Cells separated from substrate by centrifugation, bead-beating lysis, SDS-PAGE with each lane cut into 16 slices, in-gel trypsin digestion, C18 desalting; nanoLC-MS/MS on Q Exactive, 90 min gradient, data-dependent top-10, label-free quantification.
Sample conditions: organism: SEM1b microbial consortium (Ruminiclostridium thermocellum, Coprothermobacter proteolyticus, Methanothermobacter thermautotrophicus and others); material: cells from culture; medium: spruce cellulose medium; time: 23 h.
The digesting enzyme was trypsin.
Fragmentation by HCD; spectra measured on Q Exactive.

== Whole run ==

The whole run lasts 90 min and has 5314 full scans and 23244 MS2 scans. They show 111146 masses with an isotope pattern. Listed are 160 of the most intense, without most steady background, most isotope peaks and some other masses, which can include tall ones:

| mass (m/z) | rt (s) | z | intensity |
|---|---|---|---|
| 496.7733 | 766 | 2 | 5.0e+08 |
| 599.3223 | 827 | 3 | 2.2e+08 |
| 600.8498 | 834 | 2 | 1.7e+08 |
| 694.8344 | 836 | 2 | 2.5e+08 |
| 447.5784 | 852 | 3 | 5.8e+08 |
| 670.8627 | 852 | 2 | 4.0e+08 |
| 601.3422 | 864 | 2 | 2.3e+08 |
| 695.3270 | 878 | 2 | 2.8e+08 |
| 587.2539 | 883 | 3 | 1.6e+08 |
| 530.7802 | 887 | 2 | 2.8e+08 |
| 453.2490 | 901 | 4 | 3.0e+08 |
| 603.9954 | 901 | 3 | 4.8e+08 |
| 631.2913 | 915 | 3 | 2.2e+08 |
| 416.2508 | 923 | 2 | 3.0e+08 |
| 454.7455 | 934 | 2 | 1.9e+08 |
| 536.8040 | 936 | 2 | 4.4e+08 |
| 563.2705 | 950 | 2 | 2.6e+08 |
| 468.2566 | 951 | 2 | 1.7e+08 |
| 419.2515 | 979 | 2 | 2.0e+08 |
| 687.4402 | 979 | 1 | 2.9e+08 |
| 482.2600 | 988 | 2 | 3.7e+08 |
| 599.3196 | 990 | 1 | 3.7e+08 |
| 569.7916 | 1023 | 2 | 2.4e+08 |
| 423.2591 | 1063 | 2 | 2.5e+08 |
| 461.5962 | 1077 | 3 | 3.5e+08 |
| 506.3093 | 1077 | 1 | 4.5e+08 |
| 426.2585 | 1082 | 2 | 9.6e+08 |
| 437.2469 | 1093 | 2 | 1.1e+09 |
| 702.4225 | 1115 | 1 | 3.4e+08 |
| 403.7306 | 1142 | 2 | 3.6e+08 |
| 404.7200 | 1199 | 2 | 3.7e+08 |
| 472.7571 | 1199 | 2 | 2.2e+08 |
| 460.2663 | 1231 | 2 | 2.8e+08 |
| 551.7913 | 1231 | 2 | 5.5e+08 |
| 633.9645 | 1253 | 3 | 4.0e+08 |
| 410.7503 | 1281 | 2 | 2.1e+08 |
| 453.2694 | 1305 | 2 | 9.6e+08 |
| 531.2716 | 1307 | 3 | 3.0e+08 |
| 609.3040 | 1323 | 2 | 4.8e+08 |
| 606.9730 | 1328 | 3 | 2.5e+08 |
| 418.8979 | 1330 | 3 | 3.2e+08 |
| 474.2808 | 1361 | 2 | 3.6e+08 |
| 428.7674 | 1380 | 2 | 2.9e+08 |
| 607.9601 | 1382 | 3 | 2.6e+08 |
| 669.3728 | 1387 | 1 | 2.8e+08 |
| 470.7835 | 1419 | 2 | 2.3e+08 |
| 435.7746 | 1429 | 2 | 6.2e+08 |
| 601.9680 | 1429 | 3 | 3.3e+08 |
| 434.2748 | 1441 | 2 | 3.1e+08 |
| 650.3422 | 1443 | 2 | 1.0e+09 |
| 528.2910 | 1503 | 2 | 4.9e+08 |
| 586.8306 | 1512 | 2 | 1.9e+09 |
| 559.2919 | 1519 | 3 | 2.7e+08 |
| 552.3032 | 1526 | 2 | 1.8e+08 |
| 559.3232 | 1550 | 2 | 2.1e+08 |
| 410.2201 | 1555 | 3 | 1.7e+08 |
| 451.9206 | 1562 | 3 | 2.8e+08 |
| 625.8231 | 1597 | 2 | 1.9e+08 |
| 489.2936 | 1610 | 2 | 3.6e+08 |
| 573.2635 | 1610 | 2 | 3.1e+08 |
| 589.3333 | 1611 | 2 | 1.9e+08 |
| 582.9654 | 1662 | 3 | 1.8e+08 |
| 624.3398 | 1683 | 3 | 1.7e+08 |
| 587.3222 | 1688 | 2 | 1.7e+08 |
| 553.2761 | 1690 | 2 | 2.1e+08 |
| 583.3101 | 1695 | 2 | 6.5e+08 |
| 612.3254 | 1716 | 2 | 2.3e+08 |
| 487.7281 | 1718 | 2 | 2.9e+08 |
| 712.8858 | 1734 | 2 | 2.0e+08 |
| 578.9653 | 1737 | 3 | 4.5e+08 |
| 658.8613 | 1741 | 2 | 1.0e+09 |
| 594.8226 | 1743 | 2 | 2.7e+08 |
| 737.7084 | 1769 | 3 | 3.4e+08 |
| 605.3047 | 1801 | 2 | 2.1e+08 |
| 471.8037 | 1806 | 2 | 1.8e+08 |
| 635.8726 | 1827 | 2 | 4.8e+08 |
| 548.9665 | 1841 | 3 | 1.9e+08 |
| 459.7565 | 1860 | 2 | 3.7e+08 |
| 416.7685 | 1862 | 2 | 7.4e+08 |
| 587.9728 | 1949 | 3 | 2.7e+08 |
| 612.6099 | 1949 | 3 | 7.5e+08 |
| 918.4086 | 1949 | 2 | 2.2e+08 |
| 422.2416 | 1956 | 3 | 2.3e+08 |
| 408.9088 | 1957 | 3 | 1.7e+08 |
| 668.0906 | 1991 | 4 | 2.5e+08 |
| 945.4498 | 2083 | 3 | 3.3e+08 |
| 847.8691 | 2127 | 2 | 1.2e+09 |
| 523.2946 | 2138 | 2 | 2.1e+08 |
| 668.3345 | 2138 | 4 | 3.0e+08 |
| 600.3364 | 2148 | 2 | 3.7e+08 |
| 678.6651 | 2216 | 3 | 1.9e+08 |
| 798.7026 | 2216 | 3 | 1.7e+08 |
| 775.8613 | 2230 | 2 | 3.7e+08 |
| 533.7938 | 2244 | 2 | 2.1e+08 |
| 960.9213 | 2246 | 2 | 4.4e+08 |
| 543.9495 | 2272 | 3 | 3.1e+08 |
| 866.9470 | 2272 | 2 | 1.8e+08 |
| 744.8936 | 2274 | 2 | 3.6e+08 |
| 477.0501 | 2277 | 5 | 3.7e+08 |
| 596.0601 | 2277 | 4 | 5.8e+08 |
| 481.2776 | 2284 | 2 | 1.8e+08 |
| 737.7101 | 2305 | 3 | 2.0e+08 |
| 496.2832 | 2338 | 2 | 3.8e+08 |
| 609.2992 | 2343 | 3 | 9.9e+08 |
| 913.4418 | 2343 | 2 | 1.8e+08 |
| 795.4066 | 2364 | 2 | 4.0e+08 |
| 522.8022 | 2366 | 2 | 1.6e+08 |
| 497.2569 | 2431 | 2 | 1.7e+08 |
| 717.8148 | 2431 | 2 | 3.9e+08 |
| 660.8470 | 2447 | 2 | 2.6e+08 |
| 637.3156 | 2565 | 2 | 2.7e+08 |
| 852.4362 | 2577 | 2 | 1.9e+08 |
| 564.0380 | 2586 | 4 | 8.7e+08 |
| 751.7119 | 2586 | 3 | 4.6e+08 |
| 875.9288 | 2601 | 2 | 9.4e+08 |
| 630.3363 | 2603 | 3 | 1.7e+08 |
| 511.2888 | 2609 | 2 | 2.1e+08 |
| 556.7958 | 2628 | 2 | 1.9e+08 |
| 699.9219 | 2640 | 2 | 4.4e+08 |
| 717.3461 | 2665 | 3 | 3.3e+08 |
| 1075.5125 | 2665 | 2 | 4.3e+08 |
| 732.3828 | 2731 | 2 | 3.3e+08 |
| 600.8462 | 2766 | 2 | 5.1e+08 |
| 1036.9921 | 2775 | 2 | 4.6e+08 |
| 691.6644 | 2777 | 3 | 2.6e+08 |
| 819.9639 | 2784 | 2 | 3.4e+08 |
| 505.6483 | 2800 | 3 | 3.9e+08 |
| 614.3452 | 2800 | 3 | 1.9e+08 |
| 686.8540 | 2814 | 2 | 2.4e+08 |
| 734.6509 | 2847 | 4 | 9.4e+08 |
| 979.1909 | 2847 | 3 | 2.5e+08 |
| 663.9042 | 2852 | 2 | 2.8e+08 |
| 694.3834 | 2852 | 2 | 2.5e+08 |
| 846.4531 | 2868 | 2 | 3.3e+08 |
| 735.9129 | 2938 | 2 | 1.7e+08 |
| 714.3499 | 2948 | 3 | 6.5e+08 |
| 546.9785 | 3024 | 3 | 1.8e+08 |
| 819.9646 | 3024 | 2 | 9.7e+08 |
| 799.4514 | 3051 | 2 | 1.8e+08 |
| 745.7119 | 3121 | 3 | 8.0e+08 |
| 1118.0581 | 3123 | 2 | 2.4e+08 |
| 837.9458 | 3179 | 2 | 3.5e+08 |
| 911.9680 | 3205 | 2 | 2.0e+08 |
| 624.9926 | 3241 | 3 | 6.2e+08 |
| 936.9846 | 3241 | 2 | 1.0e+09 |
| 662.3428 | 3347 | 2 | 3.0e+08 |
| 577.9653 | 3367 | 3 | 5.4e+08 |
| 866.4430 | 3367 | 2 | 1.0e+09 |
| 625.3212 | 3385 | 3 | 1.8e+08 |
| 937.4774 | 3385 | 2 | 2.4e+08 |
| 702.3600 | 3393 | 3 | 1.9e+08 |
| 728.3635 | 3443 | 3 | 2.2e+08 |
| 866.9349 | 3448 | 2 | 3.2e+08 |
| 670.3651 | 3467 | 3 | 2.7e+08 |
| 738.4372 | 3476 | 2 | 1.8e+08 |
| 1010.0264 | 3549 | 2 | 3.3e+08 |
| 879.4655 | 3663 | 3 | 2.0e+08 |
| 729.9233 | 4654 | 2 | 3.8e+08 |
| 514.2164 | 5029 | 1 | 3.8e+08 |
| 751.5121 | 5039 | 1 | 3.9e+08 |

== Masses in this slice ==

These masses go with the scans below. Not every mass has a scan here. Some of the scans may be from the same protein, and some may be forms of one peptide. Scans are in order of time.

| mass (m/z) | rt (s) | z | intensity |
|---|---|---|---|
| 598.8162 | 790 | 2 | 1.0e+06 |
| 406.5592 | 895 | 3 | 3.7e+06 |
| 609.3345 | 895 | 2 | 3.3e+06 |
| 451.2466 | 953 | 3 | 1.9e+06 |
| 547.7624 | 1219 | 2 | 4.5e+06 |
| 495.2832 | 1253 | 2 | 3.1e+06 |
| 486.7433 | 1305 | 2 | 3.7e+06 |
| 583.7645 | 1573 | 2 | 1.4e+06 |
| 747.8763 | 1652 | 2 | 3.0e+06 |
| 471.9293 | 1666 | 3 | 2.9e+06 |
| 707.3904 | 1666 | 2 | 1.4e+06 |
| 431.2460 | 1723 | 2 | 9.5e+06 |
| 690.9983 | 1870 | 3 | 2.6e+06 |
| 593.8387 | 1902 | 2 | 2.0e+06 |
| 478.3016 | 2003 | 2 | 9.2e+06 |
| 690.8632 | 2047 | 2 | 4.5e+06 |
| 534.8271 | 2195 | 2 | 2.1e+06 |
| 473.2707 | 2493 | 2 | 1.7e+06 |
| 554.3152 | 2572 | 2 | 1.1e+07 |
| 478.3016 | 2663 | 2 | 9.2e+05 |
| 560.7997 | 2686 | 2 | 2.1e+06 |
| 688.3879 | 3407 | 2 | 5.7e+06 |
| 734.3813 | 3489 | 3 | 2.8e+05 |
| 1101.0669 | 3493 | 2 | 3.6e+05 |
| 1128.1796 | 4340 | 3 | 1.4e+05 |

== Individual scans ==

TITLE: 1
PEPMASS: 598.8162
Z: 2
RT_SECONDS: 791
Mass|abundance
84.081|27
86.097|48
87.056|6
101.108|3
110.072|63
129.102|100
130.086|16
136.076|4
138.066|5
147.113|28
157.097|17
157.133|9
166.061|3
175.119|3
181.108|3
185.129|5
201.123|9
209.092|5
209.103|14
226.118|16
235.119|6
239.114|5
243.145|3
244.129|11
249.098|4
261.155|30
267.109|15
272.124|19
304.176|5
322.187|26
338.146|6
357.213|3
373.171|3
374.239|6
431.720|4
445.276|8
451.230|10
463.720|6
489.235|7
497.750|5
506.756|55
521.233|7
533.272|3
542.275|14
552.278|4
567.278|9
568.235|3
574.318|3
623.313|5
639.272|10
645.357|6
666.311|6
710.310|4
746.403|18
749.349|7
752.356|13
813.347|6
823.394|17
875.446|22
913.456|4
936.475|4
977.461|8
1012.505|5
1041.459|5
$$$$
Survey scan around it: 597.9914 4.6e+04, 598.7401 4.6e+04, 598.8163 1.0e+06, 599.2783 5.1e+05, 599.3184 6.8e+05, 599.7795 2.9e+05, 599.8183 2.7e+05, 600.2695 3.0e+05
Proposed sequence: IAHETAEALNK
Probability: 0.99
From: Methyl-accepting chemotaxis sensory transducer with Cache sensor (Cthe_3030, A3DJU7, Acetivibrio thermocellus)
Peak labels: {"immonium K-NH3": 84.08, "immonium L/I": 86.10, "immonium N": 87.06, "immonium K": 101.11, "immonium H": 110.07, "y1-H2O": 129.10, "y1-NH3": 130.09, "y1": 147.11, "a2": 157.13, "internal AH-CO": 181.11, "b2": 185.13, "internal AH": 209.10, "internal HE-CO": 239.11, "y2-H2O": 243.15, "y2-NH3": 244.13, "internal HE-H2O": 249.10, "y2": 261.16, "internal HE": 267.11, "internal AEA": 272.12, "b3-H2O": 304.18, "b3": 322.19, "internal AHE": 338.15, "y3-NH3": 357.21, "internal TAEA": 373.17, "y3": 374.24, "y4": 445.28, "b4": 451.23, "y9-H2O(2+)": 497.75, "y9(2+)": 506.76, "y10-H2O(2+)": 533.27, "y10(2+)": 542.28, "b5": 552.28, "y5": 574.32, "b6": 623.31, "y6": 645.36, "y7": 746.40, "b7": 752.36, "b8": 823.39, "y8": 875.45, "b9": 936.48, "y9": 1012.51}

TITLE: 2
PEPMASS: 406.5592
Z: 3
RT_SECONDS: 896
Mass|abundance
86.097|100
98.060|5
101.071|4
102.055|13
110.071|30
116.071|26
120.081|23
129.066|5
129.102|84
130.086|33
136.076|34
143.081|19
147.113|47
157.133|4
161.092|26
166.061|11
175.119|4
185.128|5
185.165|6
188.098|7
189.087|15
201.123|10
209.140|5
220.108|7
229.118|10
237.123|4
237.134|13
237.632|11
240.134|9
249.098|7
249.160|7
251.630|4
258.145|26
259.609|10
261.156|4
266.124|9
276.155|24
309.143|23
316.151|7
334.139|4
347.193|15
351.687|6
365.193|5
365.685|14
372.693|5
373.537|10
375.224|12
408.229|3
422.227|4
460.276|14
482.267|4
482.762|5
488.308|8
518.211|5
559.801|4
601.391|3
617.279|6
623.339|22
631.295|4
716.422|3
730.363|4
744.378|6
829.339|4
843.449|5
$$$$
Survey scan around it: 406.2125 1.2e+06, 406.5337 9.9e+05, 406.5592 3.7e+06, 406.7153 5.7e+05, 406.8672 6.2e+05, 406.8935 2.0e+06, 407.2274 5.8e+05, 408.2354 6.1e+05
Proposed sequence: VHQHDLLVEK
Probability: 0.99
From: Aspartate--tRNA(Asp/Asn) ligase (aspS, O26328, Methanothermobacter thermautotrophicus)
Peak labels: {"immonium L/I": 86.10, "immonium Q": 101.07, "immonium E": 102.06, "immonium H": 110.07, "y1-H2O": 129.10, "y1-NH3": 130.09, "y1": 147.11, "internal DL-CO": 201.12, "a2": 209.14, "internal DL": 229.12, "b2": 237.13, "b4(2+)": 251.63, "y2-H2O": 258.15, "internal HQ": 266.12, "y2": 276.16, "b5(2+)": 309.14, "b3": 365.19, "b6(2+)": 365.69, "y9(3+)": 373.54, "y3": 375.22, "b7(2+)": 422.23, "y8-H2O(2+)": 482.27, "y8-NH3(2+)": 482.76, "y4": 488.31, "internal HQHD": 518.21, "y9(2+)": 559.80, "y5": 601.39, "b5": 617.28, "y6": 716.42, "b6": 730.36, "b7": 843.45}

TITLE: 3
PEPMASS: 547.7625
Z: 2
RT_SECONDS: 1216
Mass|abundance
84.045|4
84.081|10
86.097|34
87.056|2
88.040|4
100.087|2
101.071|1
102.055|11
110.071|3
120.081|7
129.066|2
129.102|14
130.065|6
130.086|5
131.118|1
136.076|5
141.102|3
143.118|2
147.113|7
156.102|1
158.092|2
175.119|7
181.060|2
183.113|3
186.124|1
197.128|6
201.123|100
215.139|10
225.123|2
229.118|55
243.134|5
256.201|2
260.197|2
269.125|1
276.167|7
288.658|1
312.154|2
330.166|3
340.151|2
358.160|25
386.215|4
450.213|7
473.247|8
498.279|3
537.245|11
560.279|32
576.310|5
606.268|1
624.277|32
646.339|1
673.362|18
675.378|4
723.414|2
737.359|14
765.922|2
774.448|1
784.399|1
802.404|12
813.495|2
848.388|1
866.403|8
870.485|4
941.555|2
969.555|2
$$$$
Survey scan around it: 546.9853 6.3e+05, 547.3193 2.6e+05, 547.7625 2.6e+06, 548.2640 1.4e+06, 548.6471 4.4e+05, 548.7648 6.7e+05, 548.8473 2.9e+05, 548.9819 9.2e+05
Proposed sequence: DLEISSGAM(+15.99)R
Probability: 0.99
From: Aspartate--tRNA(Asp/Asn) ligase (aspS, O26328, Methanothermobacter thermautotrophicus)
Peak labels: {"immonium E-H2O": 84.05, "immonium L/I": 86.10, "a1": 88.04, "internal GA-CO": 101.07, "immonium E": 102.06, "internal GA": 129.07, "y1-NH3": 158.09, "y1": 175.12, "a2": 201.12, "internal LE-CO": 215.14, "internal LE-H2O": 225.12, "b2": 229.12, "internal LE": 243.13, "y5(2+)": 269.13, "a3": 330.17, "b3-H2O": 340.15, "b3": 358.16, "y4-CH4SO": 386.22, "y4": 450.21, "y5-CH4SO": 473.25, "y5": 537.25, "y6-CH4SO": 560.28, "y6-H2O": 606.27, "y6": 624.28, "y7-CH4SO": 673.36, "y7": 737.36, "y8-CH4SO": 802.40, "y8-H2O": 848.39, "y8": 866.40}

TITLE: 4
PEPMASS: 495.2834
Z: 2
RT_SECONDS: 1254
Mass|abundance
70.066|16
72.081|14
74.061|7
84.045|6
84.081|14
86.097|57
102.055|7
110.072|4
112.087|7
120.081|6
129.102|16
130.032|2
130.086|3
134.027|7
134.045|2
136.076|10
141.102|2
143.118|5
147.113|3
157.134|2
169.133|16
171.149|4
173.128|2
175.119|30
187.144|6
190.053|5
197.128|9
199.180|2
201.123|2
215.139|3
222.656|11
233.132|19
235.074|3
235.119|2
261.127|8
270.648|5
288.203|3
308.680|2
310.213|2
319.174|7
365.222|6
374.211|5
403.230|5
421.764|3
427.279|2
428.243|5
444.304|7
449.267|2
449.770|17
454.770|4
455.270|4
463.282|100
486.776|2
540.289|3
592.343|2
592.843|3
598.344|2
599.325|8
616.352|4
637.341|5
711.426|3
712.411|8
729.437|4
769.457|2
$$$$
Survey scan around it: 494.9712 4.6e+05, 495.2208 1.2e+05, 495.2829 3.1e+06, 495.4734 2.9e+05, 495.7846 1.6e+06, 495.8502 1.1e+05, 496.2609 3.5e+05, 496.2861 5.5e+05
Proposed sequence: M(+15.99)LLGDLRR
Probability: 0.75
From: Aspartate--tRNA(Asp/Asn) ligase (aspS, O26328, Methanothermobacter thermautotrophicus), if the peptide is right
Peak labels: {"immonium L/I": 86.10, "immonium R-NH3": 112.09, "y1": 175.12, "b2-CH4SO": 197.13, "a2": 233.13, "b2": 261.13, "y5(2+)": 308.68, "b3-CH4SO": 310.21, "y6(2+)": 365.22, "b3": 374.21, "y7(2+)": 421.76, "y3-NH3": 427.28, "y3": 444.30, "p-CH4SO(2+)": 463.28, "y5-H2O": 598.34, "y5-NH3": 599.33, "y5": 616.35, "y6-H2O": 711.43, "y6-NH3": 712.41, "y6": 729.44}

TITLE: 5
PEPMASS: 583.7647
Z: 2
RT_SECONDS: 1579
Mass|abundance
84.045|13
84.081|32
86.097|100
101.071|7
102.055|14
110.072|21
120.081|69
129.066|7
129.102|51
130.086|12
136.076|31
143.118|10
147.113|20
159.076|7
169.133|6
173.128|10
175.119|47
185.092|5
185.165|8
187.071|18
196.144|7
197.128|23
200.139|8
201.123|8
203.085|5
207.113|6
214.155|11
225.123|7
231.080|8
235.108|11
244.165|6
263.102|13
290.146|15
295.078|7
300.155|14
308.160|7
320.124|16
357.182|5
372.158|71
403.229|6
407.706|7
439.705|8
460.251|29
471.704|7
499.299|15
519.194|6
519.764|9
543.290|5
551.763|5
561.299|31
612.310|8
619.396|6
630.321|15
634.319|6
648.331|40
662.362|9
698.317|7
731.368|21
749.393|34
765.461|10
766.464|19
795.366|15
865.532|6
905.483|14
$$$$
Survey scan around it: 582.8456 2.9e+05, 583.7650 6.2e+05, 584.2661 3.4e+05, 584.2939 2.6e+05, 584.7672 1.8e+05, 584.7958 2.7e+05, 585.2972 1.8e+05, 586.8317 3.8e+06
Proposed sequence: (-17.03)-QIM(+15.99)M(+15.99)STGLDR
Probability: 0.99
From: Aspartate--tRNA(Asp/Asn) ligase (aspS, O26328, Methanothermobacter thermautotrophicus)
Peak labels: {"a1": 84.05, "immonium L/I": 86.10, "immonium Q": 101.07, "internal TG": 159.08, "y1": 175.12, "a2": 197.13, "b2-H2O": 207.11, "b2": 225.12, "y2": 290.15, "internal M(+15.99)M(+15.99)": 295.08, "b3-CH4SO": 308.16, "b3": 372.16, "y3": 403.23, "y8-CH4SO(2+)": 439.71, "y4": 460.25, "y8(2+)": 471.70, "b4": 519.19, "y5-H2O": 543.29, "p-CH4SO(2+)": 551.76, "y5": 561.30, "y6-H2O": 630.32, "y6": 648.33, "y7-CH4SO": 731.37, "y7": 795.37}

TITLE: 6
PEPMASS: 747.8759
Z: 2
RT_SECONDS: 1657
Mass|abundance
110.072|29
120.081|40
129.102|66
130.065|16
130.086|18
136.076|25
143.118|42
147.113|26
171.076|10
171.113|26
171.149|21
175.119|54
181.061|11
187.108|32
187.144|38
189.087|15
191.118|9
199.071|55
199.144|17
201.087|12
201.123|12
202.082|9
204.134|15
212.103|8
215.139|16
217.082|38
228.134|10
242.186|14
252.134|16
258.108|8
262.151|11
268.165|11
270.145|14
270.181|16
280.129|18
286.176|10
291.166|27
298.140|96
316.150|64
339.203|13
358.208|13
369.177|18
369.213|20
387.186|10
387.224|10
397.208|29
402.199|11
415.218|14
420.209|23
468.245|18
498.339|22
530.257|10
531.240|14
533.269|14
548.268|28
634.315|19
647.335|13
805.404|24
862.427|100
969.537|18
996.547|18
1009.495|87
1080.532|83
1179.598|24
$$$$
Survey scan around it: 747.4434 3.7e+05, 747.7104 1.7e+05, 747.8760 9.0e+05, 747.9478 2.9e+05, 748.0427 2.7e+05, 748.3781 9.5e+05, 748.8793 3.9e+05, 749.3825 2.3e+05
Proposed sequence: ESVVAFGGTVQESGK
Probability: 0.99
From: Aspartate--tRNA(Asp/Asn) ligase (aspS, O26328, Methanothermobacter thermautotrophicus)
Peak labels: {"immonium F": 120.08, "y1-H2O": 129.10, "y1-NH3": 130.09, "internal VA-CO": 143.12, "y1": 147.11, "internal VA": 171.11, "internal VV-CO": 171.15, "y2-NH3": 187.11, "a2": 189.09, "b2-H2O": 199.07, "internal VV": 199.14, "internal TV": 201.12, "y2": 204.13, "b2": 217.08, "internal VQ": 228.13, "internal QE": 258.11, "internal SVV-H2O": 268.17, "internal VVA": 270.18, "internal SVV": 286.18, "y3": 291.17, "b3-H2O": 298.14, "b3": 316.15, "a4": 387.22, "b4-H2O": 397.21, "y4-H2O": 402.20, "b4": 415.22, "y4": 420.21, "b5-H2O": 468.25, "y5-H2O": 530.26, "y5-NH3": 531.24, "y5": 548.27, "y6": 647.34, "y8": 805.40, "y9": 862.43, "y10": 1009.50, "y11": 1080.53, "y12": 1179.60}

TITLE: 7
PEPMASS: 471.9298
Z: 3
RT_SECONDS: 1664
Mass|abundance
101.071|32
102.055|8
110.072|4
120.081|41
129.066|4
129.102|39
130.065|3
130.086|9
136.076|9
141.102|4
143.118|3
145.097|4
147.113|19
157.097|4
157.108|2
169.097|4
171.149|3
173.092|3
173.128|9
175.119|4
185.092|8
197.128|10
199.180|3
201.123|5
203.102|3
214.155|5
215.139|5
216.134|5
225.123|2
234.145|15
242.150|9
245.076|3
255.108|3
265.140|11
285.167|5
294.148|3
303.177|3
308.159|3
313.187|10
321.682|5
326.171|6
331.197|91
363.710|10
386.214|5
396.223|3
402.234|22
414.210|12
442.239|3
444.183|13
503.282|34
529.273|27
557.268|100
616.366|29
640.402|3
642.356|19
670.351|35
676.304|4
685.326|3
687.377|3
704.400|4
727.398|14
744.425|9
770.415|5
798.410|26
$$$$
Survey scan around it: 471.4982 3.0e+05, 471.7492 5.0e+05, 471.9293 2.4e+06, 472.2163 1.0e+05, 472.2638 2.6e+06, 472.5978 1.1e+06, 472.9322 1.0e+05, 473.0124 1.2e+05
Proposed sequence: DRDGLIQITAPSK
Probability: 0.99
From: Aspartate--tRNA(Asp/Asn) ligase (aspS, O26328, Methanothermobacter thermautotrophicus)
Peak labels: {"immonium Q": 101.07, "y1-H2O": 129.10, "y1-NH3": 130.09, "internal AP-CO": 141.10, "internal TA-CO": 145.10, "y1": 147.11, "y3-H2O(2+)": 157.10, "internal AP": 169.10, "internal TA": 173.09, "internal PS": 185.09, "internal IT-H2O": 197.13, "internal IQ-CO": 214.16, "internal IT": 215.14, "y2-H2O": 216.13, "y2": 234.15, "internal IQ": 242.15, "b2-NH3": 255.11, "y3-H2O": 313.19, "y3": 331.20, "y7-H2O(2+)": 363.71, "y4": 402.23, "internal RDGL": 442.24, "b4": 444.18, "y5": 503.28, "a5": 529.27, "b5": 557.27, "y6": 616.37, "a6": 642.36, "b6": 670.35, "y7-NH3": 727.40, "y7": 744.43, "a7": 770.42, "b7": 798.41}

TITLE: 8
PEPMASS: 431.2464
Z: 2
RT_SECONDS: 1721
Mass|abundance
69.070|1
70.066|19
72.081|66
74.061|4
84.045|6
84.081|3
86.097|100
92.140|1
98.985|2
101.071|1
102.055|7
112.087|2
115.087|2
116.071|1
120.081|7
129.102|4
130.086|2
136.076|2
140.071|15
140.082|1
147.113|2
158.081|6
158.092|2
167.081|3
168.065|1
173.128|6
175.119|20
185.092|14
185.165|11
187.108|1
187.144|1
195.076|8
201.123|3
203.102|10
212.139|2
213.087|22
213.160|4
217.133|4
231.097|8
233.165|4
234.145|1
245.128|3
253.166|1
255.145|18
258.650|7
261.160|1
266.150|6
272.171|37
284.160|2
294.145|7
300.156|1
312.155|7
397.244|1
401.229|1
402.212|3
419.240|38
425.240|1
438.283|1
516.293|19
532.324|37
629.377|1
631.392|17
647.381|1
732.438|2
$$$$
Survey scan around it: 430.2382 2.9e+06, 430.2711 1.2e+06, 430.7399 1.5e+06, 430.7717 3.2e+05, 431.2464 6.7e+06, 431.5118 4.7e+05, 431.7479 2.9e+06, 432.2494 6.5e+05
Proposed sequence: ETVLFPR
Probability: 0.99
From: Aspartate--tRNA(Asp/Asn) ligase (aspS, O26328, Methanothermobacter thermautotrophicus)
Peak labels: {"immonium P": 70.07, "immonium V": 72.08, "immonium T": 74.06, "immonium E-H2O": 84.05, "immonium L/I": 86.10, "a1": 102.06, "immonium R-NH3": 112.09, "immonium F": 120.08, "y1-NH3": 158.09, "internal TV-CO": 173.13, "y1": 175.12, "internal VL-CO": 185.17, "internal TV": 201.12, "a2": 203.10, "b2-H2O": 213.09, "internal VL": 213.16, "internal FP-CO": 217.13, "b2": 231.10, "internal LF-CO": 233.17, "internal FP": 245.13, "y2-NH3": 255.15, "internal LF": 261.16, "y2": 272.17, "b3-H2O": 312.16, "y3-H2O": 401.23, "y3-NH3": 402.21, "y3": 419.24, "b4-H2O": 425.24, "y4": 532.32, "y5": 631.39, "y6": 732.44}

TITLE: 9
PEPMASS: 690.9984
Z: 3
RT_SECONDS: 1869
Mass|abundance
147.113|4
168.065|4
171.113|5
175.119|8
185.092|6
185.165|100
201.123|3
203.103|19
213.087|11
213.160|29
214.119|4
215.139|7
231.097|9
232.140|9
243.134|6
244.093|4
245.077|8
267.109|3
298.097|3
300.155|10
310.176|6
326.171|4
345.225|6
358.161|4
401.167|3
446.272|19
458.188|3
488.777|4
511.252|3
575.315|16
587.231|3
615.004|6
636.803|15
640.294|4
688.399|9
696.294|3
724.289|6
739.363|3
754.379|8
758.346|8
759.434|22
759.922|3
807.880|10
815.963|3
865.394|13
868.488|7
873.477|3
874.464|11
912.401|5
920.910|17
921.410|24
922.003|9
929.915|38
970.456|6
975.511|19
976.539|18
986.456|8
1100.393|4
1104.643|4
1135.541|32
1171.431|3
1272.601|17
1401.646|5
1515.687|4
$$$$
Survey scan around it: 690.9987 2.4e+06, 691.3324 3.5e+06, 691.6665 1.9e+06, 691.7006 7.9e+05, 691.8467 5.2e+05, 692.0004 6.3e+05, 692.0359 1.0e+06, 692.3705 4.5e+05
Proposed sequence: VIEDVNEHC(+57.02)TDALETLGR
Probability: 0.99
From: Aspartate--tRNA(Asp/Asn) ligase (aspS, O26328, Methanothermobacter thermautotrophicus)
Peak labels: {"internal LG": 171.11, "y1": 175.12, "a2": 185.17, "internal ET-CO": 203.10, "internal ET-H2O": 213.09, "b2": 213.16, "internal VN": 214.12, "internal TL": 215.14, "internal ET": 231.10, "y2": 232.14, "internal IE": 243.13, "internal NE": 244.09, "internal ED": 245.08, "internal EH": 267.11, "internal HC(+57.02)": 298.10, "internal DAL": 300.16, "y3": 345.23, "internal IED": 358.16, "y4": 446.27, "internal EDVN": 458.19, "y5": 575.32, "y11(2+)": 636.80, "y6": 688.40, "y13(2+)": 758.35, "y7": 759.43, "y14(2+)": 807.88, "y15(2+)": 865.39, "y8": 874.46, "y16-H2O(2+)": 920.91, "y16-NH3(2+)": 921.41, "y16(2+)": 929.92, "y9": 975.51, "y17(2+)": 986.46, "y10": 1135.54, "y11": 1272.60, "y12": 1401.65, "y13": 1515.69}

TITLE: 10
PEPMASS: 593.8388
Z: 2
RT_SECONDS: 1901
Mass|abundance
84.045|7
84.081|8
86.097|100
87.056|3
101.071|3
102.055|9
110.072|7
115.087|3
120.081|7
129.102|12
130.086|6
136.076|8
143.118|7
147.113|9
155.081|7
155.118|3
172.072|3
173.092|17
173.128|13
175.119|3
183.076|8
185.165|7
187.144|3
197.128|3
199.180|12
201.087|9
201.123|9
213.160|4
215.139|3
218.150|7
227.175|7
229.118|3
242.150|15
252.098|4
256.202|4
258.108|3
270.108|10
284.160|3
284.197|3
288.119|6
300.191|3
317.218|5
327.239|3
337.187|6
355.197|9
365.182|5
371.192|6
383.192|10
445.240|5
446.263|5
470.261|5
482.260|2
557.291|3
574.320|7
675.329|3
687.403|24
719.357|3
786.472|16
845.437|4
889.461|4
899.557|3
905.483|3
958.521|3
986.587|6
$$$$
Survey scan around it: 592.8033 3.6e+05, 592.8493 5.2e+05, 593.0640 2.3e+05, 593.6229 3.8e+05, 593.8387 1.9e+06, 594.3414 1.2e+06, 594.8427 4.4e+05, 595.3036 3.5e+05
Proposed sequence: EASLVLQEVAK
Probability: 0.99
From: Methyl-accepting chemotaxis sensory transducer with Cache sensor (Cthe_3030, A3DJU7, Acetivibrio thermocellus)
Peak labels: {"immonium E-H2O": 84.05, "immonium K-NH3": 84.08, "immonium L/I": 86.10, "immonium Q": 101.07, "a1": 102.06, "y1-H2O": 129.10, "y1-NH3": 130.09, "y1": 147.11, "a2": 173.09, "b2-H2O": 183.08, "internal LV-CO": 185.17, "b2": 201.09, "y2-NH3": 201.12, "internal LV": 213.16, "y2": 218.15, "internal EV": 229.12, "internal LQ": 242.15, "internal QE": 258.11, "b3-H2O": 270.11, "b3": 288.12, "y3-NH3": 300.19, "y3": 317.22, "internal LQE": 371.19, "b4-H2O": 383.19, "y4": 446.26, "internal VLQE": 470.26, "b5-H2O": 482.26, "y5-NH3": 557.29, "y5": 574.32, "y6": 687.40, "y7": 786.47, "y8": 899.56, "y9": 986.59}

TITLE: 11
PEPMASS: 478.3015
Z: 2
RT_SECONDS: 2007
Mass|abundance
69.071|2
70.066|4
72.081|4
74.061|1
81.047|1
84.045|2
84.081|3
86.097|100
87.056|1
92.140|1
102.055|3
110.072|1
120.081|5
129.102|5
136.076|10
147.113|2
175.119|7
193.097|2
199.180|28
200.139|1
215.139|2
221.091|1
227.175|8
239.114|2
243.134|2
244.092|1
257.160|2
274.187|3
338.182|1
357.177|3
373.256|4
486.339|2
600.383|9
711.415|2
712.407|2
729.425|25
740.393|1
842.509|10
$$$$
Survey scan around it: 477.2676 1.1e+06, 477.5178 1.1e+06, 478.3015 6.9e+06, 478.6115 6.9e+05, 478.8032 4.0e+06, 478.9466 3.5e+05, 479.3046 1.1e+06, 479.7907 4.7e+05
Proposed sequence: ILENLVVR
Probability: 0.99
From: Aspartate--tRNA(Asp/Asn) ligase (aspS, O26328, Methanothermobacter thermautotrophicus)
Peak labels: {"immonium V": 72.08, "immonium E-H2O": 84.05, "immonium L/I": 86.10, "immonium N": 87.06, "immonium E": 102.06, "y1": 175.12, "a2": 199.18, "internal LE-CO": 215.14, "b2": 227.18, "internal LE": 243.13, "internal EN": 244.09, "y2-NH3": 257.16, "y2": 274.19, "internal LEN": 357.18, "y3": 373.26, "y4": 486.34, "y5": 600.38, "y6-H2O": 711.42, "y6": 729.43, "y7": 842.51}

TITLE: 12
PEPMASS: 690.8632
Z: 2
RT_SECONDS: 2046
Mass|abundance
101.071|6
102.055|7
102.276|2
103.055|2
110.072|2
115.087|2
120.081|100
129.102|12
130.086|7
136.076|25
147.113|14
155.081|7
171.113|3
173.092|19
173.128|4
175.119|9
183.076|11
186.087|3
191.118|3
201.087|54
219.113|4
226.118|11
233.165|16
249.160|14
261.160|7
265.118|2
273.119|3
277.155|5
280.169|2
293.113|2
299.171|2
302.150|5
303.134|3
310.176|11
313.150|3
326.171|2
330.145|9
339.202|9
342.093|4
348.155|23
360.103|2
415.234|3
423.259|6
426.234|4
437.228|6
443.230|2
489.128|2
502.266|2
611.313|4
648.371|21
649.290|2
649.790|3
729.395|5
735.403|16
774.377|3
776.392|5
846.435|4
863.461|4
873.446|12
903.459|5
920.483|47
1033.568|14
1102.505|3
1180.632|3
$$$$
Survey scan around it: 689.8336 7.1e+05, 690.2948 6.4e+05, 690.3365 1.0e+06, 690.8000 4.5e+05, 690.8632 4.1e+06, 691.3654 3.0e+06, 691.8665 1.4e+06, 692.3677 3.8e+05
Proposed sequence: EAFLGQSPQLYK
Probability: 0.99
From: Aspartate--tRNA(Asp/Asn) ligase (aspS, O26328, Methanothermobacter thermautotrophicus)
Peak labels: {"immonium Q": 101.07, "a1": 102.06, "immonium F": 120.08, "y1-H2O": 129.10, "y1-NH3": 130.09, "immonium Y": 136.08, "y1": 147.11, "internal LG": 171.11, "a2": 173.09, "b2-H2O": 183.08, "internal GQ": 186.09, "internal AF-CO": 191.12, "b2": 201.09, "internal AF": 219.11, "internal PQ": 226.12, "internal FL-CO": 233.17, "internal LY-CO": 249.16, "internal FL": 261.16, "internal GQS": 273.12, "internal LY": 277.16, "internal LGQ": 299.17, "y2": 310.18, "internal QSP": 313.15, "b3-H2O": 330.15, "internal PQL": 339.20, "b3": 348.16, "y3": 423.26, "internal SPQL": 426.23, "b4-H2O": 443.23, "internal PQLY": 502.27, "y5": 648.37, "y6": 735.40, "y7-NH3": 846.44, "y7": 863.46, "y8-NH3": 903.46, "y8": 920.48, "y9": 1033.57, "y10": 1180.63}

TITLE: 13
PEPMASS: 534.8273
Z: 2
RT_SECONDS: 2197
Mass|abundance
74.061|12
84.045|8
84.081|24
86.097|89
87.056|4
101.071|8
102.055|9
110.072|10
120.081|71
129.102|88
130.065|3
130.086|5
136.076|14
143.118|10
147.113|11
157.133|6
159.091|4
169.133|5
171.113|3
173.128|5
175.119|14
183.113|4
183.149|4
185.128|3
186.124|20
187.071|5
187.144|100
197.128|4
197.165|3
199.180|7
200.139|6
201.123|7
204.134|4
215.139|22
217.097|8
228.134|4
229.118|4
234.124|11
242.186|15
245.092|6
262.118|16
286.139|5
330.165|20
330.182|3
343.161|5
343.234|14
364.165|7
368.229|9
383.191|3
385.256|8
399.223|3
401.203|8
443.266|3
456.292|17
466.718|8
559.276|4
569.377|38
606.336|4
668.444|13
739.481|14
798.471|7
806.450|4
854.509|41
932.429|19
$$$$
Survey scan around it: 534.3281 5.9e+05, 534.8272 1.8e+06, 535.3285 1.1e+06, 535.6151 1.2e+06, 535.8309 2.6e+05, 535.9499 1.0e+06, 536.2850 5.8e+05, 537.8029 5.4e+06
Proposed sequence: TLDAVIAPIR
Probability: 0.99
From: Methyl-accepting chemotaxis sensory transducer with Cache sensor (Cthe_3030, A3DJU7, Acetivibrio thermocellus)
Peak labels: {"a1": 74.06, "immonium L/I": 86.10, "internal AV-CO": 143.12, "internal IA-CO": 157.13, "internal AV": 171.11, "y1": 175.12, "internal IA": 185.13, "internal DA": 187.07, "a2": 187.14, "b2-H2O": 197.13, "internal LD-CO": 201.12, "b2": 215.14, "internal LD": 229.12, "internal DAV": 286.14, "b3": 330.17, "y3-NH3": 368.23, "b4-H2O": 383.19, "y3": 385.26, "internal LDAV": 399.22, "b4": 401.20, "y4": 456.29, "y5": 569.38, "y6": 668.44, "y7": 739.48, "y8": 854.51}

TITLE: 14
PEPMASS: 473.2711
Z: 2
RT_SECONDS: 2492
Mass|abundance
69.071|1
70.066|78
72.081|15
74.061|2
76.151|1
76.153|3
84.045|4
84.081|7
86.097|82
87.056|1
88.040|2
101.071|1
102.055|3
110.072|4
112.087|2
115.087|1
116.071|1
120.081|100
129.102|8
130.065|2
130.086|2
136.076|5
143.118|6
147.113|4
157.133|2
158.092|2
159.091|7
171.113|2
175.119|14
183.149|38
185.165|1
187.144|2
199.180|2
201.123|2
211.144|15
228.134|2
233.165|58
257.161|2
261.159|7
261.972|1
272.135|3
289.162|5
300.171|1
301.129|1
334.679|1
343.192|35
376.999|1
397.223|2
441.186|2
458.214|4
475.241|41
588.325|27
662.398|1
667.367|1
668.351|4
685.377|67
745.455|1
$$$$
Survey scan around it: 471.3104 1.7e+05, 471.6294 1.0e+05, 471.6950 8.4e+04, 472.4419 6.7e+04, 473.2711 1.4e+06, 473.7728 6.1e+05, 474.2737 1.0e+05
Proposed sequence: FLPLWNR
Probability: 0.90
From: Methyl-accepting chemotaxis sensory transducer with Cache sensor (Cthe_3030, A3DJU7, Acetivibrio thermocellus)
Peak labels: {"immonium P": 70.07, "immonium L/I": 86.10, "immonium N": 87.06, "immonium R-NH3": 112.09, "immonium F": 120.08, "y1-NH3": 158.09, "immonium W": 159.09, "y1": 175.12, "internal LP-CO": 183.15, "internal LP": 211.14, "a2": 233.17, "b2": 261.16, "y2-NH3": 272.14, "y2": 289.16, "internal LW": 300.17, "internal WN": 301.13, "y5-NH3(2+)": 334.68, "y5(2+)": 343.19, "internal PLW": 397.22, "y3-NH3": 458.21, "y3": 475.24, "y4": 588.33, "y5-NH3": 668.35, "y5": 685.38}

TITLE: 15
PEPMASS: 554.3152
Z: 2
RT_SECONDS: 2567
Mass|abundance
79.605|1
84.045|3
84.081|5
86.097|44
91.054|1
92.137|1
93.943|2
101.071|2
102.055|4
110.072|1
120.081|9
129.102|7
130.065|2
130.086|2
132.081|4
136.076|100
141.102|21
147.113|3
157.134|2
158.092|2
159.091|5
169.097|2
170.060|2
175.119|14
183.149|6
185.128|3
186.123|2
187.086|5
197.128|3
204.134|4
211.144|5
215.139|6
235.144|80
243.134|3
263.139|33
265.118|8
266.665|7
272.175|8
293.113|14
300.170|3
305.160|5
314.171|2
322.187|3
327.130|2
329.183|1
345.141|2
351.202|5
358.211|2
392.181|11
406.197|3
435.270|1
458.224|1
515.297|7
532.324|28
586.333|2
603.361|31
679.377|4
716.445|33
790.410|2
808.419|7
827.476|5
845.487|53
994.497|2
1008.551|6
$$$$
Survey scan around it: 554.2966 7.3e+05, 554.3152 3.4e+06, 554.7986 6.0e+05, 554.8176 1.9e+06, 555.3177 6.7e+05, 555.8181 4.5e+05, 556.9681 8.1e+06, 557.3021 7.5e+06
Proposed sequence: VYEIAPIFR
Probability: 0.99
From: Aspartate--tRNA(Asp/Asn) ligase (aspS, O26328, Methanothermobacter thermautotrophicus)
Peak labels: {"immonium E-H2O": 84.05, "immonium L/I": 86.10, "immonium E": 102.06, "immonium F": 120.08, "immonium Y": 136.08, "internal AP-CO": 141.10, "internal IA-CO": 157.13, "y1-NH3": 158.09, "internal AP": 169.10, "y1": 175.12, "internal PI-CO": 183.15, "internal IA": 185.13, "internal PI": 211.14, "internal EI-CO": 215.14, "a2": 235.14, "internal EI": 243.13, "b2": 263.14, "internal YE-CO": 265.12, "y4(2+)": 266.67, "internal YE": 293.11, "y2-NH3": 305.16, "internal EIA": 314.17, "y2": 322.19, "internal PIF": 358.21, "b3": 392.18, "internal YEI": 406.20, "y3": 435.27, "y4-NH3": 515.30, "y4": 532.32, "y5-NH3": 586.33, "y5": 603.36, "y6": 716.45, "y7-H2O": 827.48, "y7": 845.49, "y8": 1008.55}

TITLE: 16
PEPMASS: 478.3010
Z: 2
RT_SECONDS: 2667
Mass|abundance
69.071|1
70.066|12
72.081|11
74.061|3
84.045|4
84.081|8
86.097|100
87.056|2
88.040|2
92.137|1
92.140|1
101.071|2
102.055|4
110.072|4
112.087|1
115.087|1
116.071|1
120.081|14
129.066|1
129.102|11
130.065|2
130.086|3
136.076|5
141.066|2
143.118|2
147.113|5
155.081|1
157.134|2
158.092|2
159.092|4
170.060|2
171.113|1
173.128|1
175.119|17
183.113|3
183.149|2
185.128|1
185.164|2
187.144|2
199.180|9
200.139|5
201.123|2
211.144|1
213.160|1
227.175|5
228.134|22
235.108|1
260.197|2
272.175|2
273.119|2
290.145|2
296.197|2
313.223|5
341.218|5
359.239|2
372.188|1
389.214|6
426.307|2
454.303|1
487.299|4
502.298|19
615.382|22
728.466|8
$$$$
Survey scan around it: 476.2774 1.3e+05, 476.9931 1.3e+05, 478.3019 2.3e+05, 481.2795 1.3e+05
Proposed sequence: GGLLLLVDR
Probability: 0.95
From: Ribosomal protein S1 (COPRO5265_1224, B5Y9T3, Coprothermobacter proteolyticus)
Peak labels: {"immonium V": 72.08, "immonium L/I": 86.10, "a2": 87.06, "immonium D": 88.04, "immonium R-NH3": 112.09, "internal GL-CO": 143.12, "y1-NH3": 158.09, "internal GL": 171.11, "y1": 175.12, "internal LV-CO": 185.16, "internal LL-CO": 199.18, "a3": 200.14, "internal LV": 213.16, "internal LL": 227.18, "b3": 228.13, "y2-NH3": 273.12, "y2": 290.15, "a4": 313.22, "b4": 341.22, "y3-NH3": 372.19, "y3": 389.21, "a5": 426.31, "b5": 454.30, "y4": 502.30, "y5": 615.38, "y6": 728.47}

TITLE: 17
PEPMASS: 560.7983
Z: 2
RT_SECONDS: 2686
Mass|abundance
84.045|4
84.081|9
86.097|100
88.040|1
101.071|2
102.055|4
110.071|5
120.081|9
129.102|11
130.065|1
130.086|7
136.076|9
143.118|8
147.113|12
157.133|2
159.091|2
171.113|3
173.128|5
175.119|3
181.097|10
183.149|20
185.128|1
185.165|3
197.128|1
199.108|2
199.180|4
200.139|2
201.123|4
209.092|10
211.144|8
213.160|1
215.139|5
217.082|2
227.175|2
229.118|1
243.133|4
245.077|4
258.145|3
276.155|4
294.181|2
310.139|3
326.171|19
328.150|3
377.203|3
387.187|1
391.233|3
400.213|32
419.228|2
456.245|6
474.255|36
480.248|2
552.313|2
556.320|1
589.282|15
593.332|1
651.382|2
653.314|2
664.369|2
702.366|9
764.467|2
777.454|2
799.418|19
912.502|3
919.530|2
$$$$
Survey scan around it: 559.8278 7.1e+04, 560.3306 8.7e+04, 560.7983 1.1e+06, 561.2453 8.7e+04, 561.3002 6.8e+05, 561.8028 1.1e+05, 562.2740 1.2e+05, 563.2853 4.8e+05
Proposed sequence: (-17.03)-QPLPLDPTEK
Probability: 0.99
From: Aspartate--tRNA(Asp/Asn) ligase (aspS, O26328, Methanothermobacter thermautotrophicus)
Peak labels: {"a1": 84.05, "immonium K-NH3": 84.08, "immonium L/I": 86.10, "immonium D": 88.04, "immonium Q": 101.07, "immonium E": 102.06, "y1-H2O": 129.10, "y1-NH3": 130.09, "y1": 147.11, "internal PT-CO": 171.11, "a2": 181.10, "internal PL-CO": 183.15, "internal PT": 199.11, "internal LD-CO": 201.12, "b2": 209.09, "internal PL": 211.14, "internal LD": 229.12, "y2-H2O": 258.15, "y2": 276.16, "a3": 294.18, "internal PTE-H2O": 310.14, "internal PLD": 326.17, "internal PTE": 328.15, "y3": 377.20, "a4": 391.23, "y7(2+)": 400.21, "b4": 419.23, "y4-H2O": 456.25, "y4": 474.26, "y5": 589.28, "internal PLDPTE": 653.31, "y6": 702.37, "y7": 799.42, "y8": 912.50}

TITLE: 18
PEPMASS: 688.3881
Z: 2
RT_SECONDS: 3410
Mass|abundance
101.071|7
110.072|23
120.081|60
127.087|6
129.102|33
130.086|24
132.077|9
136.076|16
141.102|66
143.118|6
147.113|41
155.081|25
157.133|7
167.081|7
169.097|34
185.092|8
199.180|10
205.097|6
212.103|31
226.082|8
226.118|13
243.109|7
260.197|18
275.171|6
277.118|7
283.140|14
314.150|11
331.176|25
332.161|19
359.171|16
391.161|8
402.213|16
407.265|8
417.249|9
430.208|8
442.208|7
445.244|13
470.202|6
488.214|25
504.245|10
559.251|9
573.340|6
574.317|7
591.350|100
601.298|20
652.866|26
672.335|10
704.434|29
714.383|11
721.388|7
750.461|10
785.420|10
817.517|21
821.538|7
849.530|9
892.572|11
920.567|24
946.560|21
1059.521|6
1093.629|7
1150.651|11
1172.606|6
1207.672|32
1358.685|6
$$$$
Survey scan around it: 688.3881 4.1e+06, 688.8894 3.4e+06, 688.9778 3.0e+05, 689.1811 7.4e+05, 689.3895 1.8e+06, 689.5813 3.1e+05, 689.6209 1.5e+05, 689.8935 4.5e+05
Proposed sequence: APGGFEIIPSFLK
Probability: 0.99
From: Aspartate--tRNA(Asp/Asn) ligase (aspS, O26328, Methanothermobacter thermautotrophicus)
Peak labels: {"immonium F": 120.08, "internal PG-CO": 127.09, "y1-H2O": 129.10, "y1-NH3": 130.09, "a2": 141.10, "y1": 147.11, "internal PG": 155.08, "internal PS-H2O": 167.08, "b2": 169.10, "internal PS": 185.09, "internal GF": 205.10, "internal PGG": 212.10, "b3": 226.12, "y2": 260.20, "internal FE": 277.12, "b4": 283.14, "internal PSF-H2O": 314.15, "internal PSF": 332.16, "internal PGGF": 359.17, "internal GGFE": 391.16, "a5": 402.21, "y3": 407.27, "b5": 430.21, "internal IPSF": 445.24, "internal PGGFE": 488.21, "b6": 559.25, "y5-H2O": 573.34, "y5-NH3": 574.32, "y5": 591.35, "internal PGGFEI": 601.30, "y12(2+)": 652.87, "b7": 672.34, "y6": 704.43, "b8": 785.42, "y7": 817.52, "y8": 946.56, "y9": 1093.63, "y10": 1150.65, "y11": 1207.67}

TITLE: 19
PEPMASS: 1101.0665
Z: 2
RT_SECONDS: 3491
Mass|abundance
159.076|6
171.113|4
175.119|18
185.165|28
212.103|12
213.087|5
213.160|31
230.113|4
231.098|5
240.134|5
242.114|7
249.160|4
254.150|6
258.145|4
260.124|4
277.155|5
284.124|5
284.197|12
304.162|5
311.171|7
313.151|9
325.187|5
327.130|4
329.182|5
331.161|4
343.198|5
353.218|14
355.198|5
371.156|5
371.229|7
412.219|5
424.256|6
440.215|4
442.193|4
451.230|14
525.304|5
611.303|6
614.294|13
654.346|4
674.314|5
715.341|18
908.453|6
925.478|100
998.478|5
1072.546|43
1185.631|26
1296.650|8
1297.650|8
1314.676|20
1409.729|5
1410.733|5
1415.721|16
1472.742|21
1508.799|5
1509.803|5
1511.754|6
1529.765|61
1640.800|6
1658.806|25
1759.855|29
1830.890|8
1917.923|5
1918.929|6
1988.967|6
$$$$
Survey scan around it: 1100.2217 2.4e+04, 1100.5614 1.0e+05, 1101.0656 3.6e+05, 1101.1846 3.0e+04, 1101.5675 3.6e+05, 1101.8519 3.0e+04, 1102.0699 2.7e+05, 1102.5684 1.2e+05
Proposed sequence: LVASATEGGTELFPITYFER
Probability: 0.99
From: Aspartate--tRNA(Asp/Asn) ligase (aspS, O26328, Methanothermobacter thermautotrophicus)
Peak labels: {"internal AS": 159.08, "internal VA": 171.11, "y1": 175.12, "a2": 185.17, "internal ASA-H2O": 212.10, "internal TE-H2O": 213.09, "b2": 213.16, "internal ASA": 230.11, "internal TE": 231.10, "internal VAS-H2O": 240.13, "internal SAT-H2O": 242.11, "internal VAS": 258.15, "internal SAT": 260.12, "b3": 284.20, "y2": 304.16, "internal VASA": 329.18, "internal ASAT": 331.16, "b4-H2O": 353.22, "b4": 371.23, "b5-H2O": 424.26, "y3": 451.23, "b6-H2O": 525.30, "y4": 614.29, "b7-H2O": 654.35, "y5": 715.34, "y7-NH3": 908.45, "y7": 925.48, "b11-H2O": 998.48, "y8": 1072.55, "y9": 1185.63, "y10-NH3": 1297.65, "y10": 1314.68, "y11": 1415.72, "y12": 1472.74, "y13-H2O": 1511.75, "y13": 1529.77, "y14-H2O": 1640.80, "y14": 1658.81, "y15": 1759.86, "y16": 1830.89, "y17": 1917.92, "y17 M+1": 1918.93, "y18": 1988.97}

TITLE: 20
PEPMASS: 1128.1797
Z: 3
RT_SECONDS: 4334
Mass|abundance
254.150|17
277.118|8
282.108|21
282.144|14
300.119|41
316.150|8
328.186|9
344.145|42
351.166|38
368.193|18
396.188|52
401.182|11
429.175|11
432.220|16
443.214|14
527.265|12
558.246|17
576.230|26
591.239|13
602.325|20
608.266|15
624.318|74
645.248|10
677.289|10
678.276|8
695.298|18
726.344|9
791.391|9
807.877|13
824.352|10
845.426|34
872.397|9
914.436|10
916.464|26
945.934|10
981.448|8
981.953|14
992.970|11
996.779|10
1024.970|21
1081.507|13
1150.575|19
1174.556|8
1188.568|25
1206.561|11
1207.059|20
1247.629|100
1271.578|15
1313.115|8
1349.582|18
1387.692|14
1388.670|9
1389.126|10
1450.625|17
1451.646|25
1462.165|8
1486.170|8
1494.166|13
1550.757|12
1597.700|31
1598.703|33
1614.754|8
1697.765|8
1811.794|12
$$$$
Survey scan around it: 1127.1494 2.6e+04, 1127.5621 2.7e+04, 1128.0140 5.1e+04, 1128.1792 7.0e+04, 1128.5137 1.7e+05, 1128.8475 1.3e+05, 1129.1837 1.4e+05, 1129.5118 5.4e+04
Proposed sequence: (-17.03)-QGLNPDSFESYLSAFEYGM(+15.99)PPHAGWGLGAER
Probability: 0.99
From: Aspartate--tRNA(Asp/Asn) ligase (aspS, O26328, Methanothermobacter thermautotrophicus)
Peak labels: {"a3": 254.15, "internal FE": 277.12, "internal PDS-H2O": 282.11, "b3": 282.14, "internal PDS": 300.12, "a4": 368.19, "b4": 396.19, "y4": 432.22, "y10(2+)": 527.27, "internal PDSFE": 576.23, "b6-NH3": 591.24, "y6": 602.33, "b6": 608.27, "y12(2+)": 624.32, "b7-H2O": 677.29, "b7-NH3": 678.28, "b7": 695.30, "y14(2+)": 726.34, "y15(2+)": 807.88, "b8-H2O": 824.35, "y8": 845.43, "y16(2+)": 872.40, "y9": 916.46, "y17(2+)": 945.93, "y18(2+)": 981.45, "y18(2+) M+1": 981.95, "y19-CH4SO(2+)": 992.97, "y19(2+)": 1024.97, "y20(2+)": 1081.51, "y11": 1150.58, "y22-CH4SO(2+)": 1174.56, "y22(2+)": 1206.56, "y22(2+) M+1": 1207.06, "y12": 1247.63, "y14-CH4SO": 1387.69, "y27-CH4SO(2+)": 1462.17, "y27(2+)": 1494.17, "y15-CH4SO": 1550.76, "y15": 1614.75}

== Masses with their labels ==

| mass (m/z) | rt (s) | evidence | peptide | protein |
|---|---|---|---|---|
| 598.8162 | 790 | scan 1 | IAHETAEALNK | Methyl-accepting chemotaxis sensory transducer with Cache sensor (A3DJU7) |
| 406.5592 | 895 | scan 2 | VHQHDLLVEK | aspS |
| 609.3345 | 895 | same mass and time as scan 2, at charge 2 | VHQHDLLVEK | aspS |
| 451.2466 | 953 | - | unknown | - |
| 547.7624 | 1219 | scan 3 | DLEISSGAM(+15.99)R | aspS |
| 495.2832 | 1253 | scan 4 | M(+15.99)LLGDLRR (uncertain) | aspS, if the peptide is right |
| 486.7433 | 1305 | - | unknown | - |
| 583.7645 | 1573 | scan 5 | (-17.03)-QIM(+15.99)M(+15.99)STGLDR | aspS |
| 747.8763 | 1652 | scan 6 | ESVVAFGGTVQESGK | aspS |
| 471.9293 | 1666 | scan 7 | DRDGLIQITAPSK | aspS |
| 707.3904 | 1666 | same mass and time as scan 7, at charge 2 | DRDGLIQITAPSK | aspS |
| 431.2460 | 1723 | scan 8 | ETVLFPR | aspS |
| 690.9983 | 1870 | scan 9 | VIEDVNEHC(+57.02)TDALETLGR | aspS |
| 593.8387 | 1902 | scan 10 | EASLVLQEVAK | Methyl-accepting chemotaxis sensory transducer with Cache sensor (A3DJU7) |
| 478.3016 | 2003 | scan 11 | ILENLVVR | aspS |
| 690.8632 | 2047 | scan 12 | EAFLGQSPQLYK | aspS |
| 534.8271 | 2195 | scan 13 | TLDAVIAPIR | Methyl-accepting chemotaxis sensory transducer with Cache sensor (A3DJU7) |
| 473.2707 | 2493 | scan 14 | FLPLWNR | Methyl-accepting chemotaxis sensory transducer with Cache sensor (A3DJU7) |
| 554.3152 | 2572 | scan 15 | VYEIAPIFR | aspS |
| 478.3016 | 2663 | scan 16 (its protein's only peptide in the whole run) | GGLLLLVDR | Ribosomal protein S1 (B5Y9T3) (rests on one peptide) |
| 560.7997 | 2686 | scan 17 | (-17.03)-QPLPLDPTEK | aspS |
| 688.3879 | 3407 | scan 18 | APGGFEIIPSFLK | aspS |
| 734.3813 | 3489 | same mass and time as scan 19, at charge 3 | LVASATEGGTELFPITYFER | aspS |
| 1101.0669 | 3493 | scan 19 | LVASATEGGTELFPITYFER | aspS |
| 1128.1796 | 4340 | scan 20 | (-17.03)-QGLNPDSFESYLSAFEYGM(+15.99)PPHAGWGLGAER | aspS |

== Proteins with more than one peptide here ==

- Scans 1, 10, 13 and 14: 4 peptides of Methyl-accepting chemotaxis sensory transducer with Cache sensor (Cthe_3030, A3DJU7, Acetivibrio thermocellus). These scans cover residues 134-140, 466-486 and 686-696 of its 832 residues.
- Scans 2, 3, 5, 6, 7, 8, 9, 11, 12, 15, 17, 18, 19 and 20: 14 peptides of Aspartate--tRNA(Asp/Asn) ligase (aspS, O26328, Methanothermobacter thermautotrophicus). These scans cover residues 46-58, 74-101, 108-117, 169-219, 250-275, 358-377, 381-411 and 424-430 of its 437 residues. Scan 4 may belong here too.